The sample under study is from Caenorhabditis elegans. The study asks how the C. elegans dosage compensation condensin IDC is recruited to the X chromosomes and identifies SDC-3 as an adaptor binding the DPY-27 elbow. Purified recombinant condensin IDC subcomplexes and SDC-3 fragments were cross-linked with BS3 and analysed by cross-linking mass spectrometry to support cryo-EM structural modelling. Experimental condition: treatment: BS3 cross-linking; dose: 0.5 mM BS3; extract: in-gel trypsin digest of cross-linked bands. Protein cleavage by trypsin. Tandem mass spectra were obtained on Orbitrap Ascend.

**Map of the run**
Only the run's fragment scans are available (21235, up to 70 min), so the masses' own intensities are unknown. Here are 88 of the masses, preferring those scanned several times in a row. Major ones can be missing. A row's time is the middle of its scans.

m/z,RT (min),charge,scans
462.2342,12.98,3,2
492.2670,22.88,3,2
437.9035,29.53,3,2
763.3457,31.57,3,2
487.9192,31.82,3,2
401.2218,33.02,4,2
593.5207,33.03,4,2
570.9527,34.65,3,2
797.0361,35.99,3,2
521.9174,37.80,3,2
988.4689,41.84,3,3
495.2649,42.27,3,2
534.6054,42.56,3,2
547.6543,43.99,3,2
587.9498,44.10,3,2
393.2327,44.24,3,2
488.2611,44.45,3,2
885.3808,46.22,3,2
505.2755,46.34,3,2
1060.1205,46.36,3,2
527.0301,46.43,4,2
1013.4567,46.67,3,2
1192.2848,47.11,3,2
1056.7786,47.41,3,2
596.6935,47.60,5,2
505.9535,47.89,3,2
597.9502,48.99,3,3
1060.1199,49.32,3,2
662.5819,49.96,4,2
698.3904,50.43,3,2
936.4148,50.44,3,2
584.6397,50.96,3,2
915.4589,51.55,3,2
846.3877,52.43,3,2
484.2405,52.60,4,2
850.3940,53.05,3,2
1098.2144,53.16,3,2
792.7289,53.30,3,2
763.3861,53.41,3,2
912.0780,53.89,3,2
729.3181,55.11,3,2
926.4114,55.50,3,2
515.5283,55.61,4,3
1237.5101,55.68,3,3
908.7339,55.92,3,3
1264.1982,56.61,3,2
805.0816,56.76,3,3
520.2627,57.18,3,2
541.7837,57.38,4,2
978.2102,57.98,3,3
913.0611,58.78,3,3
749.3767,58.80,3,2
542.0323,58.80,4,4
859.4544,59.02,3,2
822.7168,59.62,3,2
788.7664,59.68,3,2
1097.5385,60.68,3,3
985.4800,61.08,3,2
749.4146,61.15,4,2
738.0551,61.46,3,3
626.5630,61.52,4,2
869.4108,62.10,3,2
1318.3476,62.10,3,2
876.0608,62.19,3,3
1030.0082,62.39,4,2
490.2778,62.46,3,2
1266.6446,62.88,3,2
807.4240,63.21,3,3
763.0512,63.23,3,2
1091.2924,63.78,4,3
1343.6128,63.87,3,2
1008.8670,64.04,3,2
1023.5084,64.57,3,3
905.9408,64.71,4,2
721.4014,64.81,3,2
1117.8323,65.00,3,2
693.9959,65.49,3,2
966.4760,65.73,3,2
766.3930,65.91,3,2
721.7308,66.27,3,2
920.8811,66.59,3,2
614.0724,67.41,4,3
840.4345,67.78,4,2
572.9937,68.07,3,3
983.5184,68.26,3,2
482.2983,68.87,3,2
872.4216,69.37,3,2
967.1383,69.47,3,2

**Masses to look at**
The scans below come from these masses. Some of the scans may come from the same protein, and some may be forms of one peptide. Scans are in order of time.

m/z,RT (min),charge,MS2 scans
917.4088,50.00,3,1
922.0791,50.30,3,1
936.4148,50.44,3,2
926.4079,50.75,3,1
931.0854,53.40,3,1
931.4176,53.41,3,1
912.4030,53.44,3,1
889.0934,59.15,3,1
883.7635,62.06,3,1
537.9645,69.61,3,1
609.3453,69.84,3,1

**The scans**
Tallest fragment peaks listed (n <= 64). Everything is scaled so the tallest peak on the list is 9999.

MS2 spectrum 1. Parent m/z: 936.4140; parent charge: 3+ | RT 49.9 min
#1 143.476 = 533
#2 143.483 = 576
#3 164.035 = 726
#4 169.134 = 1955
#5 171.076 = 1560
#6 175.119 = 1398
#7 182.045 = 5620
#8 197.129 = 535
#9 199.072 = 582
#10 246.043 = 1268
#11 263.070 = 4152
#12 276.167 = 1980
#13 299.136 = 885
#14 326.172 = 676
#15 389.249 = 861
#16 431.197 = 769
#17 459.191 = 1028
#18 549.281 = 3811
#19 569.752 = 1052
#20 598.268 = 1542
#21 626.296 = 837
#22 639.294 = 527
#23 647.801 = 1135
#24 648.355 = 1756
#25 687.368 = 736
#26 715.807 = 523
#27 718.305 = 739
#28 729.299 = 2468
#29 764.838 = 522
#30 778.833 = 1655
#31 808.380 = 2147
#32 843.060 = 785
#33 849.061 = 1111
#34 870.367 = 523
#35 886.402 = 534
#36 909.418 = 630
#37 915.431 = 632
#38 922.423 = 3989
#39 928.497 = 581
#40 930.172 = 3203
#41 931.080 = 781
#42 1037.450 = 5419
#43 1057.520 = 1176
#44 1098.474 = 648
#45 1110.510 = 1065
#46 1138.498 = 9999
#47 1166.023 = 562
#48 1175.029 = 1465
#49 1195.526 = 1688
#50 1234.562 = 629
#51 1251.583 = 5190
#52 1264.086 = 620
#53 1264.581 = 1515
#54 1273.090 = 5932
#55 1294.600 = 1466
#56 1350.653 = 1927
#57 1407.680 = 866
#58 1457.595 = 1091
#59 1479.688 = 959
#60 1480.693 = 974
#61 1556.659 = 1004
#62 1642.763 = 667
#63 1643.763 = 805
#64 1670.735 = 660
Potential peptides:
- DM(+15.99)PVENYDK(+57.02)YEVLTDNC(+57.02)VC(+57.02)ITR	0.50
- DM(+15.99)PVENYD(+57.02)KYEVLTDNC(+57.02)VC(+57.02)ITR	0.20
- something unlisted	0.30
Positional isomers that this scan does not fully resolve.
From: Chromosome condensation protein dpy-27 (dpy-27, P48996), if the peptide is right
Annotation (top candidate): y9 1138.498; y20++ 1273.090; y8 1037.450; y10 1251.583; b2 263.070; y7 922.423; y4 549.281; b11++ 729.299; y6 808.380; y2 276.167; int. PV-CO 169.134; y11 1350.653; y5 648.355; b12++ 778.833; y20-NH3++ 1264.581; y18++ 1175.029; y1 175.119; y20+++ 849.061; b11 1457.595; y17++ 1110.510; y9++ 569.752; b4 459.191; b12 1556.659; y12 iso1 1480.693; y12 1479.688; y3 389.249; y10++ 626.296; y13 iso1 1643.763; a4 431.197; int. PVENYD 718.305; int. PVE 326.172; y13 1642.763; y10-NH3 1234.562; y20-H2O++ 1264.086; b2-CH4SO 199.072; y18-H2O++ 1166.023; int. PV 197.129

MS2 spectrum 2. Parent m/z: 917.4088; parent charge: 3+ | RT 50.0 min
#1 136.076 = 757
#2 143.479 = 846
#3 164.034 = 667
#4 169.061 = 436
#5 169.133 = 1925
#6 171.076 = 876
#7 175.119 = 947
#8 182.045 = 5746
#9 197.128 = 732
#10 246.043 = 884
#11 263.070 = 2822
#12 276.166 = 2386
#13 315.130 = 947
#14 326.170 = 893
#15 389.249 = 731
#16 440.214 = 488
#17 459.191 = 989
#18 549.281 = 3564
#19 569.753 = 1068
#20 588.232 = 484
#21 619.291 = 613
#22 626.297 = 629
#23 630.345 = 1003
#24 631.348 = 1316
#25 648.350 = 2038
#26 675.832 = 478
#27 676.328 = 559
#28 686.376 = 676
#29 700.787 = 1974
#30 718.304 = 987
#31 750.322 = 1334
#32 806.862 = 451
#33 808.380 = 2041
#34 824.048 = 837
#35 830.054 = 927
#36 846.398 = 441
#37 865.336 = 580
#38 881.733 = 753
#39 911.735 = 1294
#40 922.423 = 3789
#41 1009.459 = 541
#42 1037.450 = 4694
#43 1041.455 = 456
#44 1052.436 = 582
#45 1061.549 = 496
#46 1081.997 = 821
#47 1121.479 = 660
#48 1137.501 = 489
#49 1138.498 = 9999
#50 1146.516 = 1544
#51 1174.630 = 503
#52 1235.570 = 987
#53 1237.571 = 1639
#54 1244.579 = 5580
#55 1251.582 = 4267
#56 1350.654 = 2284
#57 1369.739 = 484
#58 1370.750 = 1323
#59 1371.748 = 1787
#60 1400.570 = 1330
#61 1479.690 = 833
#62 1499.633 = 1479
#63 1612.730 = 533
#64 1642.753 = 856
Potential peptides:
- DM(+15.99)PVENYDKYEVLTDNC(+57.02)VC(+57.02)ITR	0.99
From: Chromosome condensation protein dpy-27 (dpy-27, P48996)
Annotation: y9 1138.498; y20++ 1244.579; y8 1037.450; y10 1251.582; y7 922.423; y4 549.281; b2 263.070; y2 276.166; y11 1350.654; y6 808.380; y5 648.350; b11++ 700.787; int. PV-CO 169.133; y18++ 1146.516; b12 1499.633; b12++ 750.322; b11 1400.570; parent-NH3+++ 911.735; y9++ 569.753; y5-H2O 630.345; b4 459.191; int. PVENYD 718.304; y20-H2O++ 1235.570; y1 175.119; y20+++ 830.054; int. PVE 326.170; y13 1642.753; y12 1479.690; y17++ 1081.997; imm. Y 136.076; int. PV 197.128; y3 389.249; y9-NH3 1121.479; y10++ 626.297; b7 865.336; y11++ iso1 676.328; b13 1612.730; y18-H2O++ 1137.501; int. PVEN 440.214; b5 588.232; y11++ 675.832; b13++ 806.862

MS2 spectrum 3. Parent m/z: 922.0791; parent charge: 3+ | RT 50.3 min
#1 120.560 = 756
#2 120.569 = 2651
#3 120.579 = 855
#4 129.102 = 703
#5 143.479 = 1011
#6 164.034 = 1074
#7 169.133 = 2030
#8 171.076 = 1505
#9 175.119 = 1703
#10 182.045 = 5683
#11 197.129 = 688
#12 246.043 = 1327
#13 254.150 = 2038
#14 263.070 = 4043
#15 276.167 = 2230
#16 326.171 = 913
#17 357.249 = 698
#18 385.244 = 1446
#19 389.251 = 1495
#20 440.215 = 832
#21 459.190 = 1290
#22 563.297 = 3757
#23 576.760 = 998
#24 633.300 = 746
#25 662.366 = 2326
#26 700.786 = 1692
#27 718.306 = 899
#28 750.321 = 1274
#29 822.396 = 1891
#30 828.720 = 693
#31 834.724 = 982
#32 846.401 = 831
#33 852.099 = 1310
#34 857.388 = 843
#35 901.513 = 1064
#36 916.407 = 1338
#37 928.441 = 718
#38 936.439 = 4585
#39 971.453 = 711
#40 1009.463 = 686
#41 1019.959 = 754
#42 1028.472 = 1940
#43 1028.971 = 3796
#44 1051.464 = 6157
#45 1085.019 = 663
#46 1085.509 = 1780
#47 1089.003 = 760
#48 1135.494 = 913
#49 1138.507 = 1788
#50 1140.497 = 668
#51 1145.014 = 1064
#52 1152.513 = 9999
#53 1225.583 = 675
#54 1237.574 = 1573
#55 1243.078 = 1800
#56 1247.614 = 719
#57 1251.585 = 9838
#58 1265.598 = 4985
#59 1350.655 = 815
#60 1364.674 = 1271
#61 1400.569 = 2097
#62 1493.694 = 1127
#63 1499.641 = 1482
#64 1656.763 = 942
Against scan 2, the neutral mass is about 14.01 Da heavier. Recurring here: that scan's b4, b11, b11++, b12, b12++, y1, y2 and y3. Shifted by that mass: scan 2's y4 to 563.297, y5 to 662.366, y6 to 822.396, y7 to 936.439, y8 to 1051.464.
Potential peptides:
- DM(+15.99)PVENYDKYEVLTDNC(+57.02)VC(+71.04)ITR	0.90
From: Chromosome condensation protein dpy-27 (dpy-27, P48996)
Annotation: y9 1152.513; y20++ 1251.585; y8 1051.464; y10 1265.598; y7 936.439; b2 263.070; y4 563.297; y5 662.366; y2 276.167; b11 1400.569; int. PV-CO 169.133; y6 822.396; y20-NH3++ 1243.078; y1 175.119; b11++ 700.786; y3 389.251; b12 1499.641; parent-NH3+++ 916.407; b4 459.190; b12++ 750.321; y11 1364.674; y18-NH3++ 1145.014; y9++ 576.760; y20+++ 834.724; y13 1656.763; int. PVE 326.171; y9-NH3 1135.494; int. PVENYD 718.306; b14++ 857.388; int. PVEN 440.215; y17++ 1089.003; y10++ 633.300; int. PV 197.129

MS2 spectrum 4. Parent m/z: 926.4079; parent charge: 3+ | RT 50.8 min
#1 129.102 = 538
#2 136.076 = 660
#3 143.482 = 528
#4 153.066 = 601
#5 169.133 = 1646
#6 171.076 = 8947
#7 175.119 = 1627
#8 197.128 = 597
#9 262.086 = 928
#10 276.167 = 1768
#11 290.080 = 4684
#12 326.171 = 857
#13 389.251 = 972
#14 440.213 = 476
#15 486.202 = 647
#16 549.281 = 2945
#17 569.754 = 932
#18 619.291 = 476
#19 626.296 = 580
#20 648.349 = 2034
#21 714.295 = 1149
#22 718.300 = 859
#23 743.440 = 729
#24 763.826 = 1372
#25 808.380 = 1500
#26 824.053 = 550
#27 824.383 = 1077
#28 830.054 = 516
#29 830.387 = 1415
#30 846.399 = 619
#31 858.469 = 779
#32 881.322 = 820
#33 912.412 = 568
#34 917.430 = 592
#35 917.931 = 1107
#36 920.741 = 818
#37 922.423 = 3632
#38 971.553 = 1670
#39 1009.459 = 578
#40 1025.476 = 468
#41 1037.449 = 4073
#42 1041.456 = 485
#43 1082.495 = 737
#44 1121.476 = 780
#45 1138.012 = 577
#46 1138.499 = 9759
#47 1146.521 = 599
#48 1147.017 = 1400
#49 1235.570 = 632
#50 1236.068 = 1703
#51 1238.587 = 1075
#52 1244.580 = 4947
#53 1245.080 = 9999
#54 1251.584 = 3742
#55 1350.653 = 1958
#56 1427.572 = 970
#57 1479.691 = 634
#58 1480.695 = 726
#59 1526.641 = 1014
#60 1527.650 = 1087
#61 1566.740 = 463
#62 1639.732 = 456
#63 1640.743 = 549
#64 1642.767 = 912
Against scan 2, this peptide measures about 27.00 Da heavier. Recurring here: that scan's y10, y10++, y11, y12, y13, y18++, y20++ and y20+++. Moved by the same mass, divided by the ion's charge: that scan's b11 to 1427.572, b11++ to 714.295, b12 to 1526.641, b12++ to 763.826, b13 to 1639.732.
Potential peptides:
- (+43.01)-DMPVENYDKYEVLTDNC(+57.02)VC(+57.02)ITR	0.75
- something unlisted	0.25
From: Chromosome condensation protein dpy-27 (dpy-27, P48996), if the peptide is right
Annotation: y20++ iso1 1245.080; y9 1138.499; y20++ 1244.580; b2 290.080; y8 1037.449; y10 1251.584; y7 922.423; y4 549.281; y5 648.349; y11 1350.653; y2 276.167; y20-NH3++ 1236.068; int. PV-CO 169.133; y1 175.119; y6 808.380; y20+++ iso1 830.387; y18++ iso1 1147.017; b12++ 763.826; b11++ 714.295; b12 iso1 1527.650; b12 1526.641; y3 389.251; b11 1427.572; y9++ 569.754; a2 262.086; y13 1642.767; int. PVENYD 718.300; int. PVE 326.171; parent-NH3+++ 920.741; y9-NH3 1121.476; y12 iso1 1480.695; imm. Y 136.076; b4 486.202; y12 1479.691; y20-H2O++ 1235.570; y18++ 1146.521; int. PV 197.128; y10++ 626.296; y18-NH3++ 1138.012; b13 iso1 1640.743; y20+++ 830.054; int. PVEN 440.213; b13 1639.732

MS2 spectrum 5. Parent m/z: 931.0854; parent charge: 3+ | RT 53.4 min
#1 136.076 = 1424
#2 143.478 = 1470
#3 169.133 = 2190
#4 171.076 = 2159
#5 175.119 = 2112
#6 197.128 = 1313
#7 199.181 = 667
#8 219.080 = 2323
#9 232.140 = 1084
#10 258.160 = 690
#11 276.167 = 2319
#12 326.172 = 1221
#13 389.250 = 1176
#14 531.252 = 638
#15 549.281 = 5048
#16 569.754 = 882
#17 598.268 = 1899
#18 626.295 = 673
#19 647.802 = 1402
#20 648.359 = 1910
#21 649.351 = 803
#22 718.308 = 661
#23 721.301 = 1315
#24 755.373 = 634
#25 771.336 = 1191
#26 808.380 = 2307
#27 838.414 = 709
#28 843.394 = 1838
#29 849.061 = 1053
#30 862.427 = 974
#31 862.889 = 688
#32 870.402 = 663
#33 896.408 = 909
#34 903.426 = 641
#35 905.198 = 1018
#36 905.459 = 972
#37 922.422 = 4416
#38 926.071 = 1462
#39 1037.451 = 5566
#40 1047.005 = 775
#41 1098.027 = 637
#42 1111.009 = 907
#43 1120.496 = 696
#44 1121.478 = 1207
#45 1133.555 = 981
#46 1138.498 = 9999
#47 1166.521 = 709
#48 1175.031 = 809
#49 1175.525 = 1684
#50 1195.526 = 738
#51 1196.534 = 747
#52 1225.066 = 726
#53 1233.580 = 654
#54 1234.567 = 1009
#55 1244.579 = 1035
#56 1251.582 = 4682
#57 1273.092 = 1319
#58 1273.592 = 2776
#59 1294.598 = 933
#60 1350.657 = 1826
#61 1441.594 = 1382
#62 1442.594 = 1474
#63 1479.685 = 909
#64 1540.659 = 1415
Potential peptides:
- DMPVENYDK(+57.02)YEVLTDNC(+57.02)VC(+57.02)ITR	0.35
- DMPVENYD(+57.02)KYEVLTDNC(+57.02)VC(+57.02)ITR	0.15
- DMPVE(+57.02)NYDKYEVLTDNC(+57.02)VC(+57.02)ITR	0.15
- something unlisted	0.35
Positional isomers that this scan does not fully resolve.
From: Chromosome condensation protein dpy-27 (dpy-27, P48996), if the peptide is right
Annotation (top candidate): y9 1138.498; y8 1037.451; y4 549.281; y10 1251.582; y7 922.422; y20++ iso1 1273.592; a2 219.080; y2 276.167; y6 808.380; int. PV-CO 169.133; y1 175.119; y11 1350.657; y18++ iso1 1175.525; b11 iso1 1442.594; imm. Y 136.076; b12 1540.659; b11 1441.594; y20++ 1273.092; b11++ 721.301; int. PV 197.128; int. PVE 326.172; y9-NH3 1121.478; y3 389.250; y20+++ 849.061; y12 1479.685; y9++ 569.754; y18++ 1175.031; y18-NH3++ 1166.521; y9-H2O 1120.496; y10++ 626.295; int. PVENYD 718.308; y10-H2O 1233.580

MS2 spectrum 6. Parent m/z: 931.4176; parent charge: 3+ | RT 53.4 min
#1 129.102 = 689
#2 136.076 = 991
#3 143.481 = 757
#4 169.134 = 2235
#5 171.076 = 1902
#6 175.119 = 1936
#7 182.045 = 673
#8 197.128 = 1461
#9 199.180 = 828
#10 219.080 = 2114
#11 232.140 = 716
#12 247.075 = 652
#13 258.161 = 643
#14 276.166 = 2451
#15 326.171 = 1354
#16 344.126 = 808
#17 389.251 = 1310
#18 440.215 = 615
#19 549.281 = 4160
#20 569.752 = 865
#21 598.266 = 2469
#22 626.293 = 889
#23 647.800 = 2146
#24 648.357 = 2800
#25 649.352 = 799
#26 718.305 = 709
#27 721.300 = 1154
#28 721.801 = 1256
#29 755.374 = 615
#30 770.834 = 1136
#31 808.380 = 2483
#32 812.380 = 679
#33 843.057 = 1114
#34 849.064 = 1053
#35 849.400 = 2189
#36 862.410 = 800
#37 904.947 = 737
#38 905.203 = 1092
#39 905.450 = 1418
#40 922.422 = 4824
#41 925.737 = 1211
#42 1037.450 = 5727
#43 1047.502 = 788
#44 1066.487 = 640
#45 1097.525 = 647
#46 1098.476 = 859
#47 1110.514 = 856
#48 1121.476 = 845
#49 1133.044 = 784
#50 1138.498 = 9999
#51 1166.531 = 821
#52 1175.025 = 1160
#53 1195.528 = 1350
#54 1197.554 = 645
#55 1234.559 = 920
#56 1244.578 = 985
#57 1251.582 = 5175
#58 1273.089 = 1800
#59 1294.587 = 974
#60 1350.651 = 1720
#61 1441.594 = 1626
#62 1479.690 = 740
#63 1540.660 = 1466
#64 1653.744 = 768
Potential peptides:
- DMPVENYDK(+58.01)YEVLTDNC(+57.02)VC(+57.02)ITR	0.35
- something unlisted	0.65
From: Chromosome condensation protein dpy-27 (dpy-27, P48996), if the peptide is right
Annotation: y9 1138.498; y8 1037.450; y10 1251.582; y7 922.422; y4 549.281; y6 808.380; y2 276.166; int. PV-CO 169.134; a2 219.080; y1 175.119; y11 1350.651; int. PV 197.128; int. PVE 326.171; y3 389.251; parent-NH3+++ 925.737; imm. Y 136.076; y10-NH3 1234.559; y10++ 626.293; y9++ 569.752; y9-NH3 1121.476; b3 344.126; y12 1479.690; int. PVENYD 718.305; b2 247.075; int. PVEN 440.215

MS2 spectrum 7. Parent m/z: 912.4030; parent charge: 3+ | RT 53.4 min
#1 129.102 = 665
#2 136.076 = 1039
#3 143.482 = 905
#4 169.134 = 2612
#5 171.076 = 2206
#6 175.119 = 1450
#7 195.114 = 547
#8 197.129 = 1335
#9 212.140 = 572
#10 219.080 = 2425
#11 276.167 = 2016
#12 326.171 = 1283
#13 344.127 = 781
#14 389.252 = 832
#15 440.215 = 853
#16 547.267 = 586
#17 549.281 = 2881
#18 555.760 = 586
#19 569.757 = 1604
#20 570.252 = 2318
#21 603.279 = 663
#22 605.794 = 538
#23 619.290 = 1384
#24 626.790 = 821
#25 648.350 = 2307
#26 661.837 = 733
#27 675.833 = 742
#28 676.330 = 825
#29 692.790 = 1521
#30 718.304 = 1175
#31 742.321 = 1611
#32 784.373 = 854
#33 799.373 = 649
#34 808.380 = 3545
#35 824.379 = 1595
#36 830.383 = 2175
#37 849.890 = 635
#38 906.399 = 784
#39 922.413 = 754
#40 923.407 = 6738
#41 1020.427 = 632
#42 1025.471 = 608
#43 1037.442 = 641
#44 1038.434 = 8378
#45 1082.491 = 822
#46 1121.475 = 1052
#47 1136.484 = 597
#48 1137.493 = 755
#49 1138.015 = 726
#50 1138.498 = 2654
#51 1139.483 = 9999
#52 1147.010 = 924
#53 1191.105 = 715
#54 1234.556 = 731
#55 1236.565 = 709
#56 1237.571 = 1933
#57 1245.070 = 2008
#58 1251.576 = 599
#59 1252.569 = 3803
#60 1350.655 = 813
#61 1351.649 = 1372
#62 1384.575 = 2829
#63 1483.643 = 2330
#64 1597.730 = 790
Relative to scan 2, this peptide measures about 15.02 Da lighter. Recurring here: scan 2's y1, y2, y3, y4, y5 and y6.
Potential peptides:
- DMPVENYDKYEVLTDN(+0.98)C(+57.02)VC(+57.02)ITR	0.99
From: Chromosome condensation protein dpy-27 (dpy-27, P48996)
Annotation: y9 1139.483; y8 1038.434; y7 923.407; y10 1252.569; y6 808.380; y4 549.281; b11 1384.575; y18-NH3++ 1138.498; int. PV-CO 169.134; a2 219.080; b12 1483.643; y5 648.350; y20+++ 830.383; y2 276.167; y20++ 1245.070; b12++ 742.321; b11++ 692.790; y1 175.119; int. PV 197.129; int. PVE 326.171; int. PVENYD 718.304; y9-H2O 1121.475; imm. Y 136.076; y18++ 1147.010; int. PVEN 440.215; y3 389.252; y17++ 1082.491; y10++ 626.790; parent-H2O+++ 906.399; b3 344.127; y10-H2O 1234.556; y18-H2O++ 1138.015; y20-NH3++ 1236.565; int. PVENY 603.279; y8-H2O 1020.427; y16++ 1025.471

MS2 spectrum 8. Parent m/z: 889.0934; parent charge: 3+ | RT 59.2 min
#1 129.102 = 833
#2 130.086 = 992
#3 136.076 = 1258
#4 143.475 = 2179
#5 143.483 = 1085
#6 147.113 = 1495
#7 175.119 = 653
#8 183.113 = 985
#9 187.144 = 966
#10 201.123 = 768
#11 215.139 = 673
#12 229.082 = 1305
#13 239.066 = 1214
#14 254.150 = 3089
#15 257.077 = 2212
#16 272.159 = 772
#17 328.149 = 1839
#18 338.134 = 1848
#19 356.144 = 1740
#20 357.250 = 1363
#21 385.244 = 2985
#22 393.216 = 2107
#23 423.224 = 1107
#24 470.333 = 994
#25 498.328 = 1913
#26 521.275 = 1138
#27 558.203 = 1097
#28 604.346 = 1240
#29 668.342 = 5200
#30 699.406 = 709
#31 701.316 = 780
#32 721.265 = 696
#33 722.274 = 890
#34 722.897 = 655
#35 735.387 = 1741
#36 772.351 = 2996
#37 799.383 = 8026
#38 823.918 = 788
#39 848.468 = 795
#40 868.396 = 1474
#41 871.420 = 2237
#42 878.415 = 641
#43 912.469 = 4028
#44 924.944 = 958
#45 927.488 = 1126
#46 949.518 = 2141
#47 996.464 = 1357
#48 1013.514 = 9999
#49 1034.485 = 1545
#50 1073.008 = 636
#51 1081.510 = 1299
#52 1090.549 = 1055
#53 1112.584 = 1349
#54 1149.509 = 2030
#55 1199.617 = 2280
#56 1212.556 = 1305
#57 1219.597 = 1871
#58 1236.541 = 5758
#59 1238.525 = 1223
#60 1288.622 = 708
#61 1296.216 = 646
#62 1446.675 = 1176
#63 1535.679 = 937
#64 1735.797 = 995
Potential peptides:
- LSALINSGGNYESC(+57.02)SVTIMFQM(+15.99)VK	0.99
From: Chromosome condensation protein dpy-27 (dpy-27, P48996)
Annotation: y8 1013.514; y6 799.383; y5 668.342; y7 912.469; b3-H2O 254.150; b4 385.244; y10 1199.617; y8-CH4SO 949.518; y3 393.216; b5 498.328; b12 1219.597; y6-CH4SO 735.387; y1 147.113; a4 357.250; y9 1112.584; imm. Y 136.076; y5-CH4SO 604.346; y12 1446.675; y4 521.275; b10 927.488; b11 1090.549; b17-H2O 1735.797; a5 470.333; y1-NH3 130.086; b2-H2O 183.113; int. TI-CO 187.144; b15-H2O 1535.679; y1-H2O 129.102; y7-CH4SO 848.468; b3 272.159; b2 201.123; b7 699.406; b13-H2O 1288.622; int. TI 215.139

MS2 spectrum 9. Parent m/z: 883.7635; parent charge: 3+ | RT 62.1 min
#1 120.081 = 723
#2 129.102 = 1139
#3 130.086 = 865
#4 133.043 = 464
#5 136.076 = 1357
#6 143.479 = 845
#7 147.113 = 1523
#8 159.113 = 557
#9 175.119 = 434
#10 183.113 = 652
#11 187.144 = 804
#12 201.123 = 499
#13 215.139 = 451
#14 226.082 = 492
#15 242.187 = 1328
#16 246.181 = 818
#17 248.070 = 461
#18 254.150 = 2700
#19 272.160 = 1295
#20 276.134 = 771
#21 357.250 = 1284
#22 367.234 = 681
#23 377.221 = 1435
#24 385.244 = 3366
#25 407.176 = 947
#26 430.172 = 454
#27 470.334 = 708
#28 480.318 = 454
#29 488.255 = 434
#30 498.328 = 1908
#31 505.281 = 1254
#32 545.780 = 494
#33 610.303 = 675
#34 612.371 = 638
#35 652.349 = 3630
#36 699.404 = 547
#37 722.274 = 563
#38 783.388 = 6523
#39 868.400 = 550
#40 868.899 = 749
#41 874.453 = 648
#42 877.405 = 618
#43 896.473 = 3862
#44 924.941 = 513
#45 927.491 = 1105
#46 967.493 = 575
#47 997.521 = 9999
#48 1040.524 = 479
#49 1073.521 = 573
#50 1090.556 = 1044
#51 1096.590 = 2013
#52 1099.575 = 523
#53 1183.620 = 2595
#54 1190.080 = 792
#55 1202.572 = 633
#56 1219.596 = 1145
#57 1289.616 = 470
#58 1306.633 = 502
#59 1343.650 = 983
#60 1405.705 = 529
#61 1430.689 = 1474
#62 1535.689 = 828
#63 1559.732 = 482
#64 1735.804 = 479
Compared with scan 8, the neutral mass is about 15.99 Da lighter. The peaks in common include that scan's b3, b4, b5, b7, b10, b11, b12 and y1. Moved by the same mass: that scan's y3 to 377.221, y4 to 505.281, y5 to 652.349, y6 to 783.388, y7 to 896.473.
Potential peptides:
- LSALINSGGNYESC(+57.02)SVTIMFQMVK	0.99
From: Chromosome condensation protein dpy-27 (dpy-27, P48996)
Annotation: y8 997.521; y6 783.388; y7 896.473; y5 652.349; b4 385.244; b3-H2O 254.150; y10 1183.620; y9 1096.590; b5 498.328; y1 147.113; y12 1430.689; y3 377.221; imm. Y 136.076; b3 272.160; a4 357.250; y4 505.281; b12 1219.596; y1-H2O 129.102; b10 927.491; b11 1090.556; y11 1343.650; int. MFQ 407.176; y1-NH3 130.086; b15-H2O 1535.689; y2 246.181; int. TI-CO 187.144; int. FQ 276.134; imm. F 120.081; a5 470.334; b4-H2O 367.234; b2-H2O 183.113; b6 612.371; b12-NH3 1202.572; b11-NH3 1073.521; b7 699.404; b13 1306.633; b2 201.123; y13 1559.732; b17-H2O 1735.804; imm. C(cam) 133.043; int. SC(+57.02) 248.070; b5-H2O 480.318; int. TI 215.139; y4-NH3 488.255

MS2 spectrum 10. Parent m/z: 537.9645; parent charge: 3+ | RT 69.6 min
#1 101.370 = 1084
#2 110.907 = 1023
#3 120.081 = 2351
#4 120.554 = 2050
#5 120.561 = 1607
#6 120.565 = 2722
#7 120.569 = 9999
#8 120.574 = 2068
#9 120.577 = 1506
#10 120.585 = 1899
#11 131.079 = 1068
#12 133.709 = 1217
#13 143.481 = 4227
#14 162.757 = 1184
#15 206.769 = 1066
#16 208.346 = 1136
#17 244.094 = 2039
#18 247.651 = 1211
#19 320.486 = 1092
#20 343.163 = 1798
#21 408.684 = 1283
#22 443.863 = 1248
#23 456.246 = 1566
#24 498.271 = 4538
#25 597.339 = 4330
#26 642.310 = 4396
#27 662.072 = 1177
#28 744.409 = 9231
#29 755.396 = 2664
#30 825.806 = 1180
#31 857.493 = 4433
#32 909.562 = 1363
Potential peptides:
- (+42.01)-SNVIDALLFVFGFK	0.85
- something unlisted	0.15
From: Chromosome condensation protein dpy-27 (dpy-27, P48996)
Annotation: y6 744.409; y4 498.271; y7 857.493; b6 642.310; y5 597.339; b7 755.396; imm. F 120.081; b2 244.094; b3 343.163; b4 456.246

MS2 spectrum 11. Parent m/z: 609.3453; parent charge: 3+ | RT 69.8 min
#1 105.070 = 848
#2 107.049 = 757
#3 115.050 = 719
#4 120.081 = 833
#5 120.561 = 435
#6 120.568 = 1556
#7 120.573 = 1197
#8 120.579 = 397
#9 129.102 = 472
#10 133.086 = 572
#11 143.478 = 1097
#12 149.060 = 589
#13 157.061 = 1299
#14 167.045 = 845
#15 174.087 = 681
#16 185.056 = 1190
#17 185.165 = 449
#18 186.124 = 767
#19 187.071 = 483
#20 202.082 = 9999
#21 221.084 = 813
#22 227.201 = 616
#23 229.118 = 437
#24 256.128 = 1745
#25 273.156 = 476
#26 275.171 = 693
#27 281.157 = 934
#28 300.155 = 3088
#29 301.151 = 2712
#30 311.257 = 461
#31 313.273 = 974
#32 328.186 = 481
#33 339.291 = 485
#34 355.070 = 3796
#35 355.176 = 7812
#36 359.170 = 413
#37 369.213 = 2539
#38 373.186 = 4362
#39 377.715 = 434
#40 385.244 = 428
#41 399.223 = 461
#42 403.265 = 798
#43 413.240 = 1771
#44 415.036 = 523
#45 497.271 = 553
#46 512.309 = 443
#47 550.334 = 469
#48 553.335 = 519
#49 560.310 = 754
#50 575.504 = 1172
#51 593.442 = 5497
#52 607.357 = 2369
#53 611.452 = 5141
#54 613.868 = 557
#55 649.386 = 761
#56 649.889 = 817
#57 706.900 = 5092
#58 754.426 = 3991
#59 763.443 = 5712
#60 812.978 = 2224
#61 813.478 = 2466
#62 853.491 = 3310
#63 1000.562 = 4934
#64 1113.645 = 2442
Potential peptides:
- SNVIDALLFVFGFKAGK	0.99
From: Chromosome condensation protein dpy-27 (dpy-27, P48996)
Annotation: b2 202.082; y14++ 763.443; y13++ 706.900; y9 1000.562; y7 754.426; y8 853.491; int. IDA 300.155; b3 301.151; y15++ iso1 813.478; y10 1113.645; y6 607.357; y15++ 812.978; int. IDAL 413.240; b2-NH3 185.056; imm. F 120.081; y12++ iso1 649.889; y4 403.265; y2-H2O 186.124; y12++ 649.386; y3 275.171; a2 174.087; y11++ 613.868; int. DA 187.071; int. VID 328.186; a3 273.156; y1-H2O 129.102; y5 550.334; int. VIDA 399.223; int. ID 229.118; y7++ 377.715

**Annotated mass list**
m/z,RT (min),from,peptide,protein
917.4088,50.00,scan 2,DM(+15.99)PVENYDKYEVLTDNC(+57.02)VC(+57.02)ITR,dpy-27
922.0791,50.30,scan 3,DM(+15.99)PVENYDKYEVLTDNC(+57.02)VC(+71.04)ITR,dpy-27
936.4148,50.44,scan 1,DM(+15.99)PVENYDK(+57.02)YEVLTDNC(+57.02)VC(+57.02)ITR (only a guess),"dpy-27, if the peptide is right"
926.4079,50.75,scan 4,(+43.01)-DMPVENYDKYEVLTDNC(+57.02)VC(+57.02)ITR (uncertain),"dpy-27, if the peptide is right"
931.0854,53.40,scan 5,DMPVENYDK(+57.02)YEVLTDNC(+57.02)VC(+57.02)ITR (only a guess),"dpy-27, if the peptide is right"
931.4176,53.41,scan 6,DMPVENYDK(+58.01)YEVLTDNC(+57.02)VC(+57.02)ITR (only a guess),"dpy-27, if the peptide is right"
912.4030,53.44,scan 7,DMPVENYDKYEVLTDN(+0.98)C(+57.02)VC(+57.02)ITR,dpy-27
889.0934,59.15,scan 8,LSALINSGGNYESC(+57.02)SVTIMFQM(+15.99)VK,dpy-27
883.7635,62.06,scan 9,LSALINSGGNYESC(+57.02)SVTIMFQMVK,dpy-27
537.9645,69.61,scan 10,(+42.01)-SNVIDALLFVFGFK,dpy-27
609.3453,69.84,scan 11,SNVIDALLFVFGFKAGK,dpy-27

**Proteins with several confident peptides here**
- Scans 2, 3, 7, 8, 9, 10 and 11: 4 peptides of Chromosome condensation protein dpy-27 (dpy-27, P48996). These scans cover residues 129-145 and 151-196 of its 1469 residues. Scans 1, 4, 5 and 6 may belong here too.